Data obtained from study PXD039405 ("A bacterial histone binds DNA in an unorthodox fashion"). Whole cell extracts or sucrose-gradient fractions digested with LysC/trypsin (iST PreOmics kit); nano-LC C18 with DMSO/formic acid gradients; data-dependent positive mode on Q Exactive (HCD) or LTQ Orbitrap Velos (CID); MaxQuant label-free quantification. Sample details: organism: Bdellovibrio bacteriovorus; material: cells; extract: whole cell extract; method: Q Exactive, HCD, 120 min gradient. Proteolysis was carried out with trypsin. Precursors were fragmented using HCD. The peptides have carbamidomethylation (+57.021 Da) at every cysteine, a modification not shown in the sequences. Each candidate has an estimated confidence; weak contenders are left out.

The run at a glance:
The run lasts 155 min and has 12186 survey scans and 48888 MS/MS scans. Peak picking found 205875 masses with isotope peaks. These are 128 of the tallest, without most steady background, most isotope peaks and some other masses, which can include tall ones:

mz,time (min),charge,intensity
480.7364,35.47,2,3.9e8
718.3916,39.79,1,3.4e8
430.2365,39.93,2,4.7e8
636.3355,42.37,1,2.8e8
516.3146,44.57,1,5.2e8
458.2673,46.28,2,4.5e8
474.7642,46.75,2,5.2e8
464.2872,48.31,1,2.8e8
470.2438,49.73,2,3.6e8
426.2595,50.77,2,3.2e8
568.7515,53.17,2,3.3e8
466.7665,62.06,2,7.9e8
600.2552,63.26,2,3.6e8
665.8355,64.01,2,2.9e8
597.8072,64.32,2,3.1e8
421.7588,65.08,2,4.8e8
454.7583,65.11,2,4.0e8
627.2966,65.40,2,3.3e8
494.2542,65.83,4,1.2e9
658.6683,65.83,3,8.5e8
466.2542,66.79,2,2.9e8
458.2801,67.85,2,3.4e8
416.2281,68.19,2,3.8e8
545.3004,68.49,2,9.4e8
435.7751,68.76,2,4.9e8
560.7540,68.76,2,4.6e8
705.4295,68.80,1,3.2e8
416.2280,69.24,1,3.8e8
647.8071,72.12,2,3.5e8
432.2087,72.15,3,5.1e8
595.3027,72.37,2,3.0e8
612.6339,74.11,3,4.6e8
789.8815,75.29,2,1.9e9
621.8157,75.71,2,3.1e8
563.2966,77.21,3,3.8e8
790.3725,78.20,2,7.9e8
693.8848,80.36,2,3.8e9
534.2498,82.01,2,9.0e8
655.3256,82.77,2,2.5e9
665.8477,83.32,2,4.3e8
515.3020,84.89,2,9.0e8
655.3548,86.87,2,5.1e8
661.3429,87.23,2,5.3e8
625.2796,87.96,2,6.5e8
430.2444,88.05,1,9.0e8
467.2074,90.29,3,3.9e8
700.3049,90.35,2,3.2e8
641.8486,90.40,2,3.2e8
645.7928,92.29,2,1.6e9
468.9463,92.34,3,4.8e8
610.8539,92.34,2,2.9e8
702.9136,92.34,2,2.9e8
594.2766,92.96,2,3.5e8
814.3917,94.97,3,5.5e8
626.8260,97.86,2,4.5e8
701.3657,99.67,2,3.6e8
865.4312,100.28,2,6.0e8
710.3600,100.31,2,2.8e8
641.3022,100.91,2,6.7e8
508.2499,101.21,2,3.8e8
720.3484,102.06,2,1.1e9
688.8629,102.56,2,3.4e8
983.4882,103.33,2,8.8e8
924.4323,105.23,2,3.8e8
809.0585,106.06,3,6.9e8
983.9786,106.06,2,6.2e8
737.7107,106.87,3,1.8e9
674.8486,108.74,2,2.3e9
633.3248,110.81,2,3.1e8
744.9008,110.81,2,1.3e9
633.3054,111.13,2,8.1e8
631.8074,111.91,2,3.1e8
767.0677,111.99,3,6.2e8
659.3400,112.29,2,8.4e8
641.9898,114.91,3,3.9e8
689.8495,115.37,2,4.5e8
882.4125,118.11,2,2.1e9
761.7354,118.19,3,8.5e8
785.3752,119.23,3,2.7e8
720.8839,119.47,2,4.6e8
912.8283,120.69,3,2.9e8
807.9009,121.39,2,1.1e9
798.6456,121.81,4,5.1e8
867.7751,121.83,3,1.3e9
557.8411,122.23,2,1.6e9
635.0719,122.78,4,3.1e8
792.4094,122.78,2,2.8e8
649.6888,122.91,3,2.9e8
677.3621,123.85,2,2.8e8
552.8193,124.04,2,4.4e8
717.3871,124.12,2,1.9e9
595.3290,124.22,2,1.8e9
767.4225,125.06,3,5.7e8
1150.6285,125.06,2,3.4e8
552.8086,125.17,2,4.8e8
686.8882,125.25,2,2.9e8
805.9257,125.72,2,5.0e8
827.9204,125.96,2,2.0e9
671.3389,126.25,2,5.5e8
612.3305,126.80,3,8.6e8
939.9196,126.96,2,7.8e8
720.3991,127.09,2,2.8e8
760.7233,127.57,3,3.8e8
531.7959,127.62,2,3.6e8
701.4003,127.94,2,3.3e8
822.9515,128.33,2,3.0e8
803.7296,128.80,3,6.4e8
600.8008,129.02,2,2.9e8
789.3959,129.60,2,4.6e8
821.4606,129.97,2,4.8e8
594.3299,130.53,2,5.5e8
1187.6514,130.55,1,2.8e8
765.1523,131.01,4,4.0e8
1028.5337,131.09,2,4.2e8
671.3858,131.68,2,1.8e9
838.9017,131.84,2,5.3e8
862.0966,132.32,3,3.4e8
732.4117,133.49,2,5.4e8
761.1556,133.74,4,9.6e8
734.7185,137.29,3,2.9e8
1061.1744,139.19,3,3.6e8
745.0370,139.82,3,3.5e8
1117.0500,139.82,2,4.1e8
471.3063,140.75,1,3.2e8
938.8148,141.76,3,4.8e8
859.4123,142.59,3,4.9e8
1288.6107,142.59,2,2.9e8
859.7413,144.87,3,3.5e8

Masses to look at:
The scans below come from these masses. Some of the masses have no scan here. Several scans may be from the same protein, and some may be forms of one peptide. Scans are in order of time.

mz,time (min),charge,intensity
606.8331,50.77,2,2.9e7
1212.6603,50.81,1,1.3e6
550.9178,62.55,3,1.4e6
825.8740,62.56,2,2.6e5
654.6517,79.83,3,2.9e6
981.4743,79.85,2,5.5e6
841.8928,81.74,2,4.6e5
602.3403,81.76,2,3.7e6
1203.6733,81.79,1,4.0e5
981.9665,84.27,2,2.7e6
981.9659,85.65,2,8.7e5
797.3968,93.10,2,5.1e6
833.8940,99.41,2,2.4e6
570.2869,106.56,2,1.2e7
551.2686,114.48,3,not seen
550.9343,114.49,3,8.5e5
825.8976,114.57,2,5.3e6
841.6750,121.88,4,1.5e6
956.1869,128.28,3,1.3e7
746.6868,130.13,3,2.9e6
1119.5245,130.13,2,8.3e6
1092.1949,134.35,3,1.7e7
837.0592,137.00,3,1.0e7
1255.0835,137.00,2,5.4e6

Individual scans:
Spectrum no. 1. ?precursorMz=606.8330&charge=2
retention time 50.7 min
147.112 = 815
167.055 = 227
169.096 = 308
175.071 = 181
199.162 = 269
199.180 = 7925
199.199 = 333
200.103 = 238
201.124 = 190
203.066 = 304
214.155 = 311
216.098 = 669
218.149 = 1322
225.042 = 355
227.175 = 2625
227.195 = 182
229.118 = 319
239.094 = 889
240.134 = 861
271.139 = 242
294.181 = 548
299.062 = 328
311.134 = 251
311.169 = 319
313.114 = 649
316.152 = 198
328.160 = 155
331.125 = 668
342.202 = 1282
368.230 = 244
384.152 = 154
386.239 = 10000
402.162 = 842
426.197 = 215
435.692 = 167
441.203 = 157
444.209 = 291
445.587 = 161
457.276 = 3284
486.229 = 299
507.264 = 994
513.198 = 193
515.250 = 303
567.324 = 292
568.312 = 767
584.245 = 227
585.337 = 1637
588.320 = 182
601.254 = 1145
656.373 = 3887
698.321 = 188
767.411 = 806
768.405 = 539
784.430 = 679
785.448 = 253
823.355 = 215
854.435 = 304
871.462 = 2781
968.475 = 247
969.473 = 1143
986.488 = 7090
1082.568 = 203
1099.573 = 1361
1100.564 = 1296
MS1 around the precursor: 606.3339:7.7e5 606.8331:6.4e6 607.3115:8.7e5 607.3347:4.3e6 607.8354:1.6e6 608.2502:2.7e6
Labelled peaks:
147.112,y1+ +K
218.149,y2+ +A
386.239,y4+ +PA
457.276,y5+ +A
585.337,y6+ +Q
656.373,y7+ +A
784.430,y8+ +Q
871.462,y9+ +S
986.488,y10+ +D
1099.573,y11+ +L
227.175,b2+ +IL
342.202,b3+ +D
201.124,y2-NH3+
368.230,y4-H2O+
568.312,y6-NH3+
854.435,y9-NH3+
968.475,y10-H2O+
199.180,a2+
169.096,int(AP)
175.071,int(DS-CO)
200.103,int(QA)
203.066,int(DS)
216.098,int(SQ)
229.118,int(LD)
240.134,int(APA)
271.139,int(AQA)
311.169,int(APAA)
313.114,int(DSQ-H2O)
316.152,int(LDS)
328.160,int(QAQ)
331.125,int(DSQ)
402.162,int(DSQA)
444.209,int(LDSQ)
Shortlist:
* ILDSQAQAPAAK	99%
Source protein: Uncharacterized protein (Bd2687, Q6MJT1)

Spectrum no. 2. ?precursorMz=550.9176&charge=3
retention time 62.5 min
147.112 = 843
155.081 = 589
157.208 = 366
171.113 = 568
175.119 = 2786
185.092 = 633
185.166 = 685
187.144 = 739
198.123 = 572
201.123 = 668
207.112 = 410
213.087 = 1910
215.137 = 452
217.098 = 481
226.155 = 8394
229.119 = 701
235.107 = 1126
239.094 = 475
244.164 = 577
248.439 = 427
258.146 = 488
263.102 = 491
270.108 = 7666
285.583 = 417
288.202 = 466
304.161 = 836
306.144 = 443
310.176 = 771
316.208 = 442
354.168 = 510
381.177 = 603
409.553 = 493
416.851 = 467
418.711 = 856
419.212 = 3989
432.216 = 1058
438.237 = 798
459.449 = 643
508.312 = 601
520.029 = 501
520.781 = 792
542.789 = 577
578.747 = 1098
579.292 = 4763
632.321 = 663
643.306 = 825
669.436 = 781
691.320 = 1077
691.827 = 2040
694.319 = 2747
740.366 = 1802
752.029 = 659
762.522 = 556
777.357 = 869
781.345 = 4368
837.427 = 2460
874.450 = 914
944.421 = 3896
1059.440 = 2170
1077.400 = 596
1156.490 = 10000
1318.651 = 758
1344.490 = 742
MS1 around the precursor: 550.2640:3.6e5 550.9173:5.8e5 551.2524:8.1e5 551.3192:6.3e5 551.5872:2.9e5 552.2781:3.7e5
Labelled peaks:
175.119,y1+ +R
304.161,y2+ +E
432.216,y3+ +Q
579.292,y4+ +F
694.319,y5+ +D
781.345,y6+ +S
944.421,y7+ +Y
1059.440,y8+ +D
1156.490,y9+ +P
578.747,y9++
691.320,y11++ +PK
777.357,y13++ +GD
155.081,b2+ +PG
270.108,b3+ +D
354.168,b7++
185.092,int(DP-CO)
213.087,int(DP)
226.155,int(PK)
235.107,int(DF-CO)
263.102,int(DF)
438.237,int(DPKP)
Shortlist:
* PGDPKPDYSDFQER	99%
Source protein: Outer membrane beta-barrel domain-containing protein (Bd0828, Q6MPM0)

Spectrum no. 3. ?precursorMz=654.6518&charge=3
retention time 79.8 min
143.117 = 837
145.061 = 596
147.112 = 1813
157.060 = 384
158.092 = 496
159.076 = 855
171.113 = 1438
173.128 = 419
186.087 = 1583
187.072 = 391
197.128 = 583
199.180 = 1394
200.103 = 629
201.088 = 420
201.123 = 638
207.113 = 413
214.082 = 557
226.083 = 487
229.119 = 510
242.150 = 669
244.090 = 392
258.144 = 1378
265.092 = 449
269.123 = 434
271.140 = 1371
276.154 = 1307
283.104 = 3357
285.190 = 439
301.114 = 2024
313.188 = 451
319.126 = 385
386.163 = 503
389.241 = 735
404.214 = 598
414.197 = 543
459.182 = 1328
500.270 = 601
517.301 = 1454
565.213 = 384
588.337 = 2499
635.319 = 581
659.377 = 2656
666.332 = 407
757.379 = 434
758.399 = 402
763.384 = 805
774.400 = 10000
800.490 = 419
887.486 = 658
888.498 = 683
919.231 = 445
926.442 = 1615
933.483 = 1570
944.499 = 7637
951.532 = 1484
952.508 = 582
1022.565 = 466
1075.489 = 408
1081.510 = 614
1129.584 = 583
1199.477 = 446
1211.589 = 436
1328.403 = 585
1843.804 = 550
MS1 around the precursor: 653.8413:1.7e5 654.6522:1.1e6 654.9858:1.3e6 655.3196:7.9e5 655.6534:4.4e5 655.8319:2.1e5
Labelled peaks:
147.112,y1+ +K
276.154,y2+ +E
389.241,y3+ +L
517.301,y4+ +Q
588.337,y5+ +A
659.377,y6+ +A
774.400,y7+ +D
887.486,y8+ +I
944.499,y9+ +G
1129.584,y11+ +GQ
145.061,b2+ +GS
319.126,b4+ +SS
258.144,y2-H2O+
500.270,y4-NH3+
757.379,y7-NH3+
214.082,b3-H2O+
301.114,b4-H2O+
414.197,b5-H2O+
143.117,int(GI-CO)
158.092,int(GQ-CO)
159.076,int(SA)
171.113,int(GI)
173.128,int(SI-CO)
186.087,int(GQ)
187.072,int(DA)
200.103,int(AQ)
201.088,int(AE)
201.123,int(SI)
229.119,int(ID)
242.150,int(QL)
271.140,int(AAQ)
313.188,int(AQL)
Shortlist:
* GSSSISAENGQGIDAAQLEK	99%
Source protein: Uncharacterized protein (Bd2687, Q6MJT1)

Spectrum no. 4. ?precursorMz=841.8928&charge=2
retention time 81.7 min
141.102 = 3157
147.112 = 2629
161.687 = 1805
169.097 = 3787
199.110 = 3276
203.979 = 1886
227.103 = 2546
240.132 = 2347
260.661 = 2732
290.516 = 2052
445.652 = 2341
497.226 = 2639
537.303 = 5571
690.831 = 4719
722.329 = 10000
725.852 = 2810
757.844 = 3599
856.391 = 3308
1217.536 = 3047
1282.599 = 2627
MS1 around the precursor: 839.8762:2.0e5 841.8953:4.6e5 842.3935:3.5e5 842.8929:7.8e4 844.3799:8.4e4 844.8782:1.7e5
Labelled peaks:
147.112,y1+ +K
537.303,y4+ +YNL
856.391,y7+ +M[Oxidation]GD
1217.536,y10+ +M[Oxidation]TI
722.329,y12++ +PE
757.844,y13++ +A
169.097,b2+ +AP
240.132,b3+ +A
1282.599,y11-CH4SO+
725.852,y13-CH4SO++
141.102,a2+
227.103,int(PE)
Shortlist:
* APAPEM[Oxidation]TIM[Oxidation]GDYNLK	90%
Source protein: Outer membrane beta-barrel domain-containing protein (Bd0828, Q6MPM0)

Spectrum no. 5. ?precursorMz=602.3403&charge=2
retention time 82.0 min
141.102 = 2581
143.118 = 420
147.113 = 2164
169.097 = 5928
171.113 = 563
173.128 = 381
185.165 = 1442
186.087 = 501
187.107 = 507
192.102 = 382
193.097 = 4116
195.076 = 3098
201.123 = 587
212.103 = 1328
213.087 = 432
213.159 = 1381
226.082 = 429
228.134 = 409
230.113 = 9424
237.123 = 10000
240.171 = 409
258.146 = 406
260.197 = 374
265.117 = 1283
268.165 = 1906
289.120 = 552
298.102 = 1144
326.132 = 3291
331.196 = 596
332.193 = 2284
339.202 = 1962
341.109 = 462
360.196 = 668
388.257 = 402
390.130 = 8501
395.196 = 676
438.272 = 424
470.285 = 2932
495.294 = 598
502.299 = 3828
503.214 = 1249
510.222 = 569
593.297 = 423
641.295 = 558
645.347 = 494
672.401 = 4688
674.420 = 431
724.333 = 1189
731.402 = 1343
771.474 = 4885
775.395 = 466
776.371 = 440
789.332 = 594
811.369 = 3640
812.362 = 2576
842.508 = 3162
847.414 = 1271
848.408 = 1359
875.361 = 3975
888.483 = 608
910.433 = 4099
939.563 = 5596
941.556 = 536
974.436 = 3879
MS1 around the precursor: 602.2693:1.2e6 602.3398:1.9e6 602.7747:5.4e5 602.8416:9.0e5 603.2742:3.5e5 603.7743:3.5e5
Labelled peaks:
147.113,y1+ +K
332.193,y3+ +GQ
502.299,y5+ +GI
672.401,y7+ +AV
771.474,y8+ +V
842.508,y9+ +A
939.563,y10+ +P
470.285,y10++
265.117,b2+ +TY
258.146,y2-NH3+
237.123,a2+
228.134,int(AVG)
268.165,int(PAV)
339.202,int(PAVA)
438.272,int(PAVAV)
495.294,int(PAVAVG)
Shortlist:
* TYPAVAVGIGQK	95%
Source protein: Outer membrane beta-barrel domain-containing protein (Bd0828, Q6MPM0)
Probable second peptide in the scan: TQVSMFDM[Oxidation]TK [z=2] - b2+ 230.113, y3+ 395.196, y4+ 510.222, y7+ 875.361, y8+ 974.436

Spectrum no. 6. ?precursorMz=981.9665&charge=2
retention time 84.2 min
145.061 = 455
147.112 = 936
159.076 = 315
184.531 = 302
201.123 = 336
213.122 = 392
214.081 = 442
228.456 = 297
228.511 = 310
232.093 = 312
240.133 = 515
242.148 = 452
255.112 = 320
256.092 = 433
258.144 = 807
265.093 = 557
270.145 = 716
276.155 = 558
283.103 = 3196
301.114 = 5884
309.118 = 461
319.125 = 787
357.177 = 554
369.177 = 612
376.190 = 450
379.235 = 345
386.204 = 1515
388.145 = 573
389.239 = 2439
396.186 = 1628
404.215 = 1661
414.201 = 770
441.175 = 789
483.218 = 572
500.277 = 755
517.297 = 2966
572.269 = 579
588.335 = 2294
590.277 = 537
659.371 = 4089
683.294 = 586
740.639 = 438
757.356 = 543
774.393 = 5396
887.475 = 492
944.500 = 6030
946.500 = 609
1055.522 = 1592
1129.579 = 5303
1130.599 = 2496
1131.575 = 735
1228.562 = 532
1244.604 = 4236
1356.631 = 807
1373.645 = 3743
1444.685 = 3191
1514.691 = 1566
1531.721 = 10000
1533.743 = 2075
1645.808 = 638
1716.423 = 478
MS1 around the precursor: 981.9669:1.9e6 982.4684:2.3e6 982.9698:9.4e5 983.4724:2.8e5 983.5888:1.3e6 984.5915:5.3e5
Relative to scan 3, this peptide measures about 0.98 Da heavier. Shared peaks include that scan's y3+, y4+, y5+, y6+, y7+, y8+, y9+ and y11+.
Labelled peaks:
147.112,y1+ +K
276.155,y2+ +E
389.239,y3+ +L
517.297,y4+ +Q
588.335,y5+ +A
659.371,y6+ +A
774.393,y7+ +D
887.475,y8+ +I
944.500,y9+ +G
1129.579,y11+ +GQ
1244.604,y12+ +N[Deamidated]
1373.645,y13+ +E
1444.685,y14+ +A
1531.721,y15+ +S
145.061,b2+ +GS
232.093,b3+ +S
319.125,b4+ +S
590.277,b7+ +ISA
258.144,y2-H2O+
500.277,y4-NH3+
1055.522,y10-NH3+
1356.631,y13-NH3+
1514.691,y15-NH3+
757.356,y15-H2O++
214.081,b3-H2O+
301.114,b4-H2O+
414.201,b5-H2O+
572.269,b7-H2O+
159.076,int(SA)
201.123,int(SI)
242.148,int(QL)
357.177,int(GIDA)
Shortlist:
* GSSSISAEN[Deamidated]GQGIDAAQLEK	99%
Source protein: Uncharacterized protein (Bd2687, Q6MJT1)

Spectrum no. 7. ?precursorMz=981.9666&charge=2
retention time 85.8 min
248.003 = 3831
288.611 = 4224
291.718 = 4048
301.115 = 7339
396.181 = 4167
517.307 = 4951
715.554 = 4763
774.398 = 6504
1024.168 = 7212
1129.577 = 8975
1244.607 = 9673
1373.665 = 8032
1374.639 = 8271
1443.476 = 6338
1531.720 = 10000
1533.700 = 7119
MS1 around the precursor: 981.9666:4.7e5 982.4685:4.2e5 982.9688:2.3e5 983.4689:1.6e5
Same precursor as scan 6, but 2 min later. The peaks in common include that scan's y4+, y7+, y11+, y12+, y13+ and y15+.
Labelled peaks:
517.307,y4+
774.398,y7+ +DAA
1129.577,y11+
1244.607,y12+ +N[Deamidated]
1373.665,y13+ +E
1531.720,y15+ +SA
301.115,b4-H2O+
Shortlist:
* GSSSISAEN[Deamidated]GQGIDAAQLEK	90%
Source protein: Uncharacterized protein (Bd2687, Q6MJT1)

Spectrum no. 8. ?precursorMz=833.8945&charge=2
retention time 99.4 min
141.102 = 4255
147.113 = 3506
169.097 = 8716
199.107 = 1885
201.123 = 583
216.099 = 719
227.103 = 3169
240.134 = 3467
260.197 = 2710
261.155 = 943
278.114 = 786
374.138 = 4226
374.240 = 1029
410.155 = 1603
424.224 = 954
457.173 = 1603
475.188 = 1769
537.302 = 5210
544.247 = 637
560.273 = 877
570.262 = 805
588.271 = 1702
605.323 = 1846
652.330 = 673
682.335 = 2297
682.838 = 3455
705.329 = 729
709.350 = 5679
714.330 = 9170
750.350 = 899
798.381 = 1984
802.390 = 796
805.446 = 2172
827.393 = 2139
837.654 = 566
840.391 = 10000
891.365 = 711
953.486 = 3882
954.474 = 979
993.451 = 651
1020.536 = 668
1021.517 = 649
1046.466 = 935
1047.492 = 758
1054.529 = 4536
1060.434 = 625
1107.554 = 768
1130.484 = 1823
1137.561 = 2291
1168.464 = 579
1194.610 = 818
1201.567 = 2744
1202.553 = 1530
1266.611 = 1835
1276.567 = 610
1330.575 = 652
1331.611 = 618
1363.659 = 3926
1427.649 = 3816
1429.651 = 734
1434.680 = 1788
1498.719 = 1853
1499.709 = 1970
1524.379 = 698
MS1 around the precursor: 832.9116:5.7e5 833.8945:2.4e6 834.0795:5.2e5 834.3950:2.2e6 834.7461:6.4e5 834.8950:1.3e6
Against scan 4, the neutral mass is about 16.00 Da lighter. The peaks in common include scan 4's b2+, b3+, y1+ and y4+. Moved by the same mass, divided by the ion's charge: that scan's y7+ to 840.391, y12++ to 714.330.
Labelled peaks:
147.113,y1+ +K
260.197,y2+ +L
374.240,y3+ +N
537.302,y4+ +Y
652.330,y5+ +D
709.350,y6+ +G
840.391,y7+ +M
953.486,y8+ +I
1054.529,y9+ +T
1201.567,y10+ +M[Oxidation]
1427.649,y12+ +PE
714.330,y12++
798.381,y14++ +PA
169.097,b2+ +AP
240.134,b3+ +A
827.393,b8+
1130.484,b11+ +MGD
1137.561,y10-CH4SO+
1266.611,y11-CH4SO+
1363.659,y12-CH4SO+
682.335,y12-CH4SO++
705.329,y12-H2O++
141.102,a2+
199.107,int(PE-CO)
227.103,int(PE)
278.114,int(YN)
374.138,int(PEM[Oxidation])
475.188,int(PEM[Oxidation]T)
588.271,int(PEM[Oxidation]TI)
682.838,y12-CH4SO++ iso1
Shortlist:
* APAPEM[Oxidation]TIMGDYNLK	99%
Source protein: Outer membrane beta-barrel domain-containing protein (Bd0828, Q6MPM0)

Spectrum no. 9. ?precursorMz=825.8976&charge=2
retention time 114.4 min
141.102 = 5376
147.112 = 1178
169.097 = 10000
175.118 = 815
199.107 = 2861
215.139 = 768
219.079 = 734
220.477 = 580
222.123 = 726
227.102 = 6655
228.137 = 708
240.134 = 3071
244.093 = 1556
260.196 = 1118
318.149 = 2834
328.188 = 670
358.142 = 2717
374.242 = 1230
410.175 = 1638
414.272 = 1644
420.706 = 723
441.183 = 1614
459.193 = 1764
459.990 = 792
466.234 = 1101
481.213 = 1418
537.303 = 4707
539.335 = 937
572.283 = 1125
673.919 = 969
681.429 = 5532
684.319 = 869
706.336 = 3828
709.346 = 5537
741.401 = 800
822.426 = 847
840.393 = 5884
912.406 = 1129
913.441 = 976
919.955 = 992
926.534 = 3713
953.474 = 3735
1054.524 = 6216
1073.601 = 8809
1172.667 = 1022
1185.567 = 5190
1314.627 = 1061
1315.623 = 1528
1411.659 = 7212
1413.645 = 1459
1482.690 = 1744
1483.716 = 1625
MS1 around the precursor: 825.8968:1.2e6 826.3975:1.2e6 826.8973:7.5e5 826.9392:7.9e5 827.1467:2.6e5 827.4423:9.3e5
Against scan 8, this peptide measures about 15.99 Da lighter. Recurring here: scan 8's y1+, y2+, y3+, y4+, y6+, y7+, y8+ and y9+. Shifted by that mass, divided by the ion's charge: that scan's y10+ to 1185.567, y12+ to 1411.659, y12++ to 706.336.
Labelled peaks:
147.112,y1+ +K
260.196,y2+ +L
374.242,y3+ +N
537.303,y4+ +Y
709.346,y6+ +GD
840.393,y7+ +M
420.706,y7++
953.474,y8+ +I
1054.524,y9+ +T
1185.567,y10+ +M
1314.627,y11+ +E
1411.659,y12+ +P
706.336,y12++
1482.690,y13+ +A
169.097,b2+ +AP
240.134,b3+ +A
466.234,b5+ +PE
222.123,b3-H2O+
141.102,a2+
199.107,int(PE-CO)
215.139,int(TI)
227.102,int(PE)
228.137,int(NL)
358.142,int(PEM)
459.193,int(PEMT)
1315.623,y11+ iso1
Shortlist:
* APAPEMTIMGDYNLK	99%
Source protein: Outer membrane beta-barrel domain-containing protein (Bd0828, Q6MPM0)

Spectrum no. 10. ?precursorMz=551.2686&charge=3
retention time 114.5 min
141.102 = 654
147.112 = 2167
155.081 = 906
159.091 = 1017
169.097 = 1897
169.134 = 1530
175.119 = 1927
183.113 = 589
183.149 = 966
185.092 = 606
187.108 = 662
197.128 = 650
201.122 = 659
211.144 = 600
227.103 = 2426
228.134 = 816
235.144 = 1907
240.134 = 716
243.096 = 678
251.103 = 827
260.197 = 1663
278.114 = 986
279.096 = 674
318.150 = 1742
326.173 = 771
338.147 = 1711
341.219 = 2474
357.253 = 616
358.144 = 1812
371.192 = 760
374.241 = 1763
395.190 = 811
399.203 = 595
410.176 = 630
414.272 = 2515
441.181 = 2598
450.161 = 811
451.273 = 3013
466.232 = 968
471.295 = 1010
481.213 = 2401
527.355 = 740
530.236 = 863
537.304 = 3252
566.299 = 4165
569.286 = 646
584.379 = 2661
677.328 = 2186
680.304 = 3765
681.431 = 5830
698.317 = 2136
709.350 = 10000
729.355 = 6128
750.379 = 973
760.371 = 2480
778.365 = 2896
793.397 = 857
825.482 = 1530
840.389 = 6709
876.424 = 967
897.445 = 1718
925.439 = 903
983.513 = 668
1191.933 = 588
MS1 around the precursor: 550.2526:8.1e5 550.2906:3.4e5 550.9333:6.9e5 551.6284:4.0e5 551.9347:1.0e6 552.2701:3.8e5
Labelled peaks:
147.112,y1+ +K
260.197,y2+ +L
374.241,y3+ +N
537.304,y4+ +Y
709.350,y6+ +GD
840.389,y7+ +M
169.097,b2+ +AP
240.134,b3+ +A
466.232,b5+ +PE
698.317,b7+ +MT
680.304,b7-H2O+
793.397,b8-H2O+
141.102,a2+
358.144,int(PEM)
395.190,int(PAPE)
450.161,int(GDYN)
Shortlist:
* APAPEMTIMGDYNLK with an M+1 precursor	99%
Source protein: Outer membrane beta-barrel domain-containing protein (Bd0828, Q6MPM0)

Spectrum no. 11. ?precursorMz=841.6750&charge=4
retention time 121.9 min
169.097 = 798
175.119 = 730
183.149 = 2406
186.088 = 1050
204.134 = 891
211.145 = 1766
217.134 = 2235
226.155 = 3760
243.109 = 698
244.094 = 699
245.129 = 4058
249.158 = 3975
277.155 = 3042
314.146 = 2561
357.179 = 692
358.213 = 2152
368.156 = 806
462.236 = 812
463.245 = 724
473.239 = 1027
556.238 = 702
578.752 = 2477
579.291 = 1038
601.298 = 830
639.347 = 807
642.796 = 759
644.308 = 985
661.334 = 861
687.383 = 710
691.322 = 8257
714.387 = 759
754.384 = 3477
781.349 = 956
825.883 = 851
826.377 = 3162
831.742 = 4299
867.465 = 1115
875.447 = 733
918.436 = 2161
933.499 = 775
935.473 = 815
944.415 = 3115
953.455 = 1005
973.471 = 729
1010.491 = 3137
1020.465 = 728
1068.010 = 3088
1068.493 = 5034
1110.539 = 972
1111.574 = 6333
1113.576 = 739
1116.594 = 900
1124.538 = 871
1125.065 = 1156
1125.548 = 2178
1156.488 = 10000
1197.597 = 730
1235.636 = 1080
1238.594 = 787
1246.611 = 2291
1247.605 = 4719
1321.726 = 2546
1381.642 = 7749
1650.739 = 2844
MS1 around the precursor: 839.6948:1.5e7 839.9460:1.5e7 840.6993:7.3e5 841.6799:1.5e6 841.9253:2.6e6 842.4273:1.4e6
Labelled peaks:
175.119,y1+ +R
579.291,y4+ +FQE
781.349,y6+ +SD
944.415,y7+ +Y
1156.488,y9+ +PD
578.752,y9++
642.796,y10++ +K
1381.642,y11+ +P
691.322,y11++
1650.739,y14+ +PGD
825.883,y14++
1010.491,y18++
1068.010,y19++ +N[Deamidated]
1124.538,y20++ +L
1246.611,y22++ +PF
277.155,b2+ +LY
462.236,b4+ +AN
661.334,b6+ +QA
973.471,y17-NH3++
644.308,b6-NH3+
249.158,a2+
169.097,int(AP)
183.149,int(PI-CO)
186.088,int(AN)
211.145,int(PI)
217.134,int(PF-CO)
226.155,int(KP)
243.109,int(NQ)
244.094,int(N[Deamidated]GA)
245.129,int(PF)
314.146,int(ANQ)
357.179,int(LN[Deamidated]GA)
358.213,int(IPF)
473.239,int(PFLN[Deamidated])
601.298,int(PKPDY)
826.377,y14++ iso1
Shortlist:
* LYANQAPIPFLN[Deamidated]GALKPGDPKPDYSDFQER with an M+1 precursor	90%
Source protein: Outer membrane beta-barrel domain-containing protein (Bd0828, Q6MPM0)

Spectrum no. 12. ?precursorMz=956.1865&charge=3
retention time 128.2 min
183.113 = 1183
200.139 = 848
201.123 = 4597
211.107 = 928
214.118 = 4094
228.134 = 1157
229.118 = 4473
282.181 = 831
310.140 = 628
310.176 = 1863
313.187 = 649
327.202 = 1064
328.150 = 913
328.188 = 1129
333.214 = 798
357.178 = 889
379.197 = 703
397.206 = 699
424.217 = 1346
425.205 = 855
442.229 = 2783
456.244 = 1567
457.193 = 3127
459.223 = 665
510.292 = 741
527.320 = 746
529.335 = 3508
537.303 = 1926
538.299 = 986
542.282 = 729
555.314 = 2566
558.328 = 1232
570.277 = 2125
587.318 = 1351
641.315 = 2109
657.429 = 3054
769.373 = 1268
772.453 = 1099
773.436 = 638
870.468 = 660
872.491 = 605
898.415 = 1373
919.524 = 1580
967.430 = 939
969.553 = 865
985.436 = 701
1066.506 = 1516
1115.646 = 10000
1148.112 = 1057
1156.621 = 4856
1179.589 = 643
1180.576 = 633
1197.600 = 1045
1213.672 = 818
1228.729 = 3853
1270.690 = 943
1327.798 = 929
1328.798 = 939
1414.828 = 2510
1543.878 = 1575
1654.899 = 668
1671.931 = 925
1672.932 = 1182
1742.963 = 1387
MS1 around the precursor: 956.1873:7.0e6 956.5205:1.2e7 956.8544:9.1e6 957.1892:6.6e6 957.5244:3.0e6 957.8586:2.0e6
Labelled peaks:
333.214,y3+ +SVK
529.335,y5+ +PV
657.429,y6+ +K
772.453,y7+ +D
919.524,y8+ +F
1115.646,y10+ +PV
558.328,y10++
1228.729,y11+ +L
1327.798,y12+ +V
1414.828,y13+ +S
1543.878,y14+ +E
1671.931,y15+ +Q
1742.963,y16+ +A
1156.621,y21++
229.118,b2+ +EV
328.188,b3+ +V
442.229,b4+ +N
555.314,b5+ +L
1654.899,y15-NH3+
1148.112,y21-NH3++
211.107,b2-H2O+
310.176,b3-H2O+
424.217,b4-H2O+
425.205,b4-NH3+
537.303,b5-H2O+
201.123,a2+
527.320,a5+
200.139,int(NL-CO)
214.118,int(VN)
228.134,int(NL)
310.140,int(PTE-H2O)
313.187,int(VVN)
327.202,int(VNL)
328.150,int(PTE)
457.193,int(PTEE)
459.223,int(PVFD)
570.277,int(PTEEL)
587.318,int(PVFDK)
641.315,int(PTEELA)
1328.798,y12+ iso1
1672.932,y15+ iso1
Shortlist:
* EVVNLPTEELAQESVLPVFDKPVSVK	99%
Source protein: Outer membrane beta-barrel domain-containing protein (Bd0828, Q6MPM0)

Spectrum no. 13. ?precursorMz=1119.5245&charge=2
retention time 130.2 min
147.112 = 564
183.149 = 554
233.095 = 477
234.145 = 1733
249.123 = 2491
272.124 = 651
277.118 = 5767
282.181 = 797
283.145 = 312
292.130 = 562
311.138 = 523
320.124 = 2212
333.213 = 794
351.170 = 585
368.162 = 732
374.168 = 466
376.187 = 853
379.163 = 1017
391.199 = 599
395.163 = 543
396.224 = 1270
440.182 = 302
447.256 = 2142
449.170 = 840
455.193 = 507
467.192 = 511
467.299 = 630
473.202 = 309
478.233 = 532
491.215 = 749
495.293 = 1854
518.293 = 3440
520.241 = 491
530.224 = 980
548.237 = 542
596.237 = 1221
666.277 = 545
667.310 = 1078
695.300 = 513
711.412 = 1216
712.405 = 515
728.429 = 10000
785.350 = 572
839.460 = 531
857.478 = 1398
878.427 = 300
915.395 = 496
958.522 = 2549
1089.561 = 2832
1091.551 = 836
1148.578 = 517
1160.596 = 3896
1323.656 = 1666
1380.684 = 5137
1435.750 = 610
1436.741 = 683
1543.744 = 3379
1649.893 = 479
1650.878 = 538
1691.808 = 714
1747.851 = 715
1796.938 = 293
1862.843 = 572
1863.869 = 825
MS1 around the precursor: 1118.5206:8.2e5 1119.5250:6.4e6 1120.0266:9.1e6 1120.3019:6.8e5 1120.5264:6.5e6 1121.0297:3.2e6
Labelled peaks:
147.112,y1+ +K
234.145,y2+ +S
333.213,y3+ +V
447.256,y4+ +N
518.293,y5+ +A
728.429,y7+ +PI
857.478,y8+ +E
958.522,y9+ +T
1089.561,y10+ +M
1160.596,y11+ +A
1323.656,y12+ +Y
1380.684,y13+ +G
1543.744,y14+ +Y
1747.851,y16+ +GF
1862.843,y17+ +D
277.118,b2+ +FE
376.187,b3+ +V
491.215,b4+ +D
548.237,b5+ +G
695.300,b6+ +F
915.395,b8+ +YG
839.460,y8-H2O+
473.202,b4-H2O+
530.224,b5-H2O+
249.123,a2+
520.241,a5+
667.310,a6+
233.095,int(MT)
272.124,int(VDG)
282.181,int(PIA)
283.145,int(FY-CO)
292.130,int(GYA)
311.138,int(FY)
320.124,int(DGF)
368.162,int(GFY)
396.224,int(PIAN)
455.193,int(YGYA)
467.192,int(YAMT)
495.293,int(PIANV)
Shortlist:
* FEVDGFYGYAMTEPIANVSK	99%
Source protein: Outer membrane beta-barrel domain-containing protein (Bd0828, Q6MPM0)

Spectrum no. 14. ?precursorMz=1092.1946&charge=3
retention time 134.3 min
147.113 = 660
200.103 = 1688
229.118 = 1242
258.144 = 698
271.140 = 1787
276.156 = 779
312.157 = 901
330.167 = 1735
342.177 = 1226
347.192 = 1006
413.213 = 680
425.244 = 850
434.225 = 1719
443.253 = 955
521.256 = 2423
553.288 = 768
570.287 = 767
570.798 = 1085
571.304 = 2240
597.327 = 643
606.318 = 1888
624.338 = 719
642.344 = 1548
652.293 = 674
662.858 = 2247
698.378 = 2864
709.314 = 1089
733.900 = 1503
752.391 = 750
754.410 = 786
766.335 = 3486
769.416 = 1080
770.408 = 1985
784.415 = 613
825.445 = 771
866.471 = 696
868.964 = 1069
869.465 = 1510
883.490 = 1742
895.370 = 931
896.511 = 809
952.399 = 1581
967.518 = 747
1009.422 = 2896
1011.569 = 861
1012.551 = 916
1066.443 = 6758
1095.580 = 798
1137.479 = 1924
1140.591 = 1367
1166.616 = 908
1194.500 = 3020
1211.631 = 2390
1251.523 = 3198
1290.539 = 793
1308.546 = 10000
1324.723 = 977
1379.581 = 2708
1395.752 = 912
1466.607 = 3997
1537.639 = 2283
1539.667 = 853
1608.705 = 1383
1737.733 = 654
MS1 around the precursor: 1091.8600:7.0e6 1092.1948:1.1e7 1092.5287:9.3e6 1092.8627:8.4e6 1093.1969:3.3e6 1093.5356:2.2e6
Labelled peaks:
147.113,y1+ +K
276.156,y2+ +E
347.192,y3+ +A
434.225,y4+ +S
521.256,y5+ +S
652.293,y6+ +M
709.314,y7+ +G
766.335,y8+ +G
895.370,y9+ +E
952.399,y10+ +G
1009.422,y11+ +G
1066.443,y12+ +G
1137.479,y13+ +A
1194.500,y14+ +G
1251.523,y15+ +G
1308.546,y16+ +G
1379.581,y17+ +A
1466.607,y18+ +S
1537.639,y19+ +A
1608.705,y20+ +A
229.118,b2+ +VE
330.167,b3+ +T
443.253,b4+ +L
571.304,b5+ +Q
642.344,b6+ +A
770.408,b7+ +Q
883.490,b8+ +L
1140.591,b10+ +QE
1211.631,b11+ +A
1324.723,b12+ +L
1395.752,b13+ +A
258.144,y2-H2O+
1290.539,y16-H2O+
312.157,b3-H2O+
425.244,b4-H2O+
553.288,b5-H2O+
624.338,b6-H2O+
752.391,b7-H2O+
866.471,b8-NH3+
200.103,int(QA)
271.140,int(AAQ)
342.177,int(AAAQ)
Shortlist:
* VETLQAQLQEALAAAQAASAGGGAGGGEGGMSSAEK with an M+1 precursor	99%
Source protein: Uncharacterized protein (Bd2687, Q6MJT1)

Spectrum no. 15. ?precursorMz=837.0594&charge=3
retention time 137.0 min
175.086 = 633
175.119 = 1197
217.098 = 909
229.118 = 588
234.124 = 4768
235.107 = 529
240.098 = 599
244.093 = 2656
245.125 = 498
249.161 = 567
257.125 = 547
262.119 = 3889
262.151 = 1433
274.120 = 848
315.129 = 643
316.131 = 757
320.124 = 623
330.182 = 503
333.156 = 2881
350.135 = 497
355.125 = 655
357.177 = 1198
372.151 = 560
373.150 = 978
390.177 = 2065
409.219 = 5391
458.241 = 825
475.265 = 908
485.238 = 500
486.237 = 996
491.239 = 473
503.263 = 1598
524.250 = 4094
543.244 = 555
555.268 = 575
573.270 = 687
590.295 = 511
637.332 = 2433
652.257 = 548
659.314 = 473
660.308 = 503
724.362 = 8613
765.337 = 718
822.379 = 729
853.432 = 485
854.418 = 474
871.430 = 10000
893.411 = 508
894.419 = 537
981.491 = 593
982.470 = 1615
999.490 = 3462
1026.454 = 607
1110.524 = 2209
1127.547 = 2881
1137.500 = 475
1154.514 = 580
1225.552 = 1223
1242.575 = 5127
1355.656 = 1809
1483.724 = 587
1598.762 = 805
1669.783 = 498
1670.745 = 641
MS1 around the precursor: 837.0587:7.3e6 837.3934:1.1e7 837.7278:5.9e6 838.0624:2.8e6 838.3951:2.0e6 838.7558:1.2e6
Labelled peaks:
175.119,y1+ +R
262.151,y2+ +S
409.219,y3+ +F
524.250,y4+ +D
637.332,y5+ +L
724.362,y6+ +S
871.430,y7+ +F
999.490,y8+ +Q
1127.547,y9+ +Q
1242.575,y10+ +D
1355.656,y11+ +L
1483.724,y12+ +Q
1669.783,y14+ +AD
262.119,b2+ +NF
333.156,b3+ +A
390.177,b4+ +G
503.263,b5+ +L
590.295,b6+ +S
1026.454,b10+
1154.514,b11+ +Q
245.125,y2-NH3+
982.470,y8-NH3+
491.239,y8-H2O++
1110.524,y9-NH3+
555.268,y9-H2O++
1225.552,y10-NH3+
316.131,b3-NH3+
373.150,b4-NH3+
486.237,b5-NH3+
573.270,b6-NH3+
659.314,b7-H2O+
822.379,b8-H2O+
893.411,b9-H2O+
234.124,a2+
475.265,a5+
229.118,int(LD)
235.107,int(YA)
244.093,int(DQ)
257.125,int(QQ)
315.129,int(ADQ)
350.135,int(YAD)
357.177,int(DQL)
372.151,int(DQQ)
485.238,int(QLDQ)
894.419,b9-H2O+ iso1
Shortlist:
* NFAGLSSYADQLDQQFSLDFSR	99%
Source protein: Outer membrane beta-barrel domain-containing protein (Bd0828, Q6MPM0)

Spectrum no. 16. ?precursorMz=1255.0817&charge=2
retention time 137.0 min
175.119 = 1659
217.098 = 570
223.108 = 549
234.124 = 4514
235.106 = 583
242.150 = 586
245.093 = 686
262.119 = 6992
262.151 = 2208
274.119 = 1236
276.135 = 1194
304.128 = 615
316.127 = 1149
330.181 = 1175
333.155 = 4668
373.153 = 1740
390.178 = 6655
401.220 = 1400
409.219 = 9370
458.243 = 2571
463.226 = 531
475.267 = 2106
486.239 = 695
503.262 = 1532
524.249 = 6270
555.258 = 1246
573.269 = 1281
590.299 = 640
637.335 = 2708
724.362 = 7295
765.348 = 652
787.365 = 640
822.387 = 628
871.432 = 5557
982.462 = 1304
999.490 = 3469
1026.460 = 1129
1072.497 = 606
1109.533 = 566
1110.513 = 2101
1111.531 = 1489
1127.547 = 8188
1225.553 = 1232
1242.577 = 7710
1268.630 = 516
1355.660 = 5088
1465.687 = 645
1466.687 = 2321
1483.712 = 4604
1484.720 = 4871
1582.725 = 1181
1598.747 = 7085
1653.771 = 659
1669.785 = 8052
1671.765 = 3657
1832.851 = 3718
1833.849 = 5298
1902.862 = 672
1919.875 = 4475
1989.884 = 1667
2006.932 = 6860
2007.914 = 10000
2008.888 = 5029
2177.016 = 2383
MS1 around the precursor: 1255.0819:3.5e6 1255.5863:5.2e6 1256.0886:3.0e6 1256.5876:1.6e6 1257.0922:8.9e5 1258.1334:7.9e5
Same neutral mass as scan 15, at another charge and at about the same time. Shared peaks include scan 15's y6+, y7+, y8+, y9+, y10+, y11+, y12+ and y14+.
Labelled peaks:
175.119,y1+ +R
262.151,y2+ +S
409.219,y3+ +F
524.249,y4+ +D
637.335,y5+ +L
724.362,y6+ +S
871.432,y7+ +F
999.490,y8+ +Q
1127.547,y9+ +Q
1242.577,y10+ +D
1355.660,y11+ +L
1483.712,y12+ +Q
1598.747,y13+ +D
1669.785,y14+ +A
1832.851,y15+ +Y
1919.875,y16+ +S
2177.016,y19+ +GLS
262.119,b2+ +NF
333.155,b3+ +A
390.178,b4+ +G
503.262,b5+ +L
590.299,b6+ +S
1026.460,b10+
982.462,y8-NH3+
1109.533,y9-H2O+
1110.513,y9-NH3+
1225.553,y10-NH3+
1466.687,y12-NH3+
1902.862,y16-NH3+
1989.884,y17-NH3+
245.093,b2-NH3+
316.127,b3-NH3+
373.153,b4-NH3+
486.239,b5-NH3+
573.269,b6-NH3+
234.124,a2+
475.267,a5+
235.106,int(YA)
242.150,int(QL)
276.135,int(QF)
1484.720,y12+ iso1
1833.849,y15+ iso1
Shortlist:
* NFAGLSSYADQLDQQFSLDFSR	99%
Source protein: Outer membrane beta-barrel domain-containing protein (Bd0828, Q6MPM0)

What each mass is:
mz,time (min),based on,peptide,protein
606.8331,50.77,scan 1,ILDSQAQAPAAK,Uncharacterized protein (Q6MJT1)
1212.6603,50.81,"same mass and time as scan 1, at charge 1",ILDSQAQAPAAK,Uncharacterized protein (Q6MJT1)
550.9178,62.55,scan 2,PGDPKPDYSDFQER,Outer membrane beta-barrel domain-containing protein (Q6MPM0)
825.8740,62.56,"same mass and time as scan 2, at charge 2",PGDPKPDYSDFQER,Outer membrane beta-barrel domain-containing protein (Q6MPM0)
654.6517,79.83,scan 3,GSSSISAENGQGIDAAQLEK,Uncharacterized protein (Q6MJT1)
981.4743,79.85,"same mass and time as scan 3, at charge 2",GSSSISAENGQGIDAAQLEK,Uncharacterized protein (Q6MJT1)
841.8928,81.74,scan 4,APAPEM[Oxidation]TIM[Oxidation]GDYNLK,Outer membrane beta-barrel domain-containing protein (Q6MPM0)
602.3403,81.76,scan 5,TYPAVAVGIGQK,Outer membrane beta-barrel domain-containing protein (Q6MPM0)
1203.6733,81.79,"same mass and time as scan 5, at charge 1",TYPAVAVGIGQK,Outer membrane beta-barrel domain-containing protein (Q6MPM0)
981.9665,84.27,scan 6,GSSSISAEN[Deamidated]GQGIDAAQLEK,Uncharacterized protein (Q6MJT1)
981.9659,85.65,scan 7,GSSSISAEN[Deamidated]GQGIDAAQLEK,Uncharacterized protein (Q6MJT1)
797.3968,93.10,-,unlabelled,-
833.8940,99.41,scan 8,APAPEM[Oxidation]TIMGDYNLK,Outer membrane beta-barrel domain-containing protein (Q6MPM0)
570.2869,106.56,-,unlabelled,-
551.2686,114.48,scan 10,APAPEMTIMGDYNLK with an M+1 precursor,Outer membrane beta-barrel domain-containing protein (Q6MPM0)
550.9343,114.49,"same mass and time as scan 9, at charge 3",APAPEMTIMGDYNLK,Outer membrane beta-barrel domain-containing protein (Q6MPM0)
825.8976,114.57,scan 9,APAPEMTIMGDYNLK,Outer membrane beta-barrel domain-containing protein (Q6MPM0)
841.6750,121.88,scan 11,LYANQAPIPFLN[Deamidated]GALKPGDPKPDYSDFQER with an M+1 precursor,Outer membrane beta-barrel domain-containing protein (Q6MPM0)
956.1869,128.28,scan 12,EVVNLPTEELAQESVLPVFDKPVSVK,Outer membrane beta-barrel domain-containing protein (Q6MPM0)
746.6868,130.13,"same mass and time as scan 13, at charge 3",FEVDGFYGYAMTEPIANVSK,Outer membrane beta-barrel domain-containing protein (Q6MPM0)
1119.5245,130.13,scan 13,FEVDGFYGYAMTEPIANVSK,Outer membrane beta-barrel domain-containing protein (Q6MPM0)
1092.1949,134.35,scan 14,VETLQAQLQEALAAAQAASAGGGAGGGEGGMSSAEK with an M+1 precursor,Uncharacterized protein (Q6MJT1)
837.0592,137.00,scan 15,NFAGLSSYADQLDQQFSLDFSR,Outer membrane beta-barrel domain-containing protein (Q6MPM0)
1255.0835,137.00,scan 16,NFAGLSSYADQLDQQFSLDFSR,Outer membrane beta-barrel domain-containing protein (Q6MPM0)

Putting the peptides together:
- Scans 1, 3, 6, 7 and 14: 3 peptides of Uncharacterized protein (Bd2687, Q6MJT1). These scans cover residues 42-61, 66-77 and 139-174 of its 325 residues.
- Scans 2, 4, 5, 8, 9, 10, 11, 12, 13, 15 and 16: 7 peptides of Outer membrane beta-barrel domain-containing protein (Bd0828, Q6MPM0). These scans cover residues 25-50, 60-79, 101-137, 170-181 and 196-225 of its 240 residues.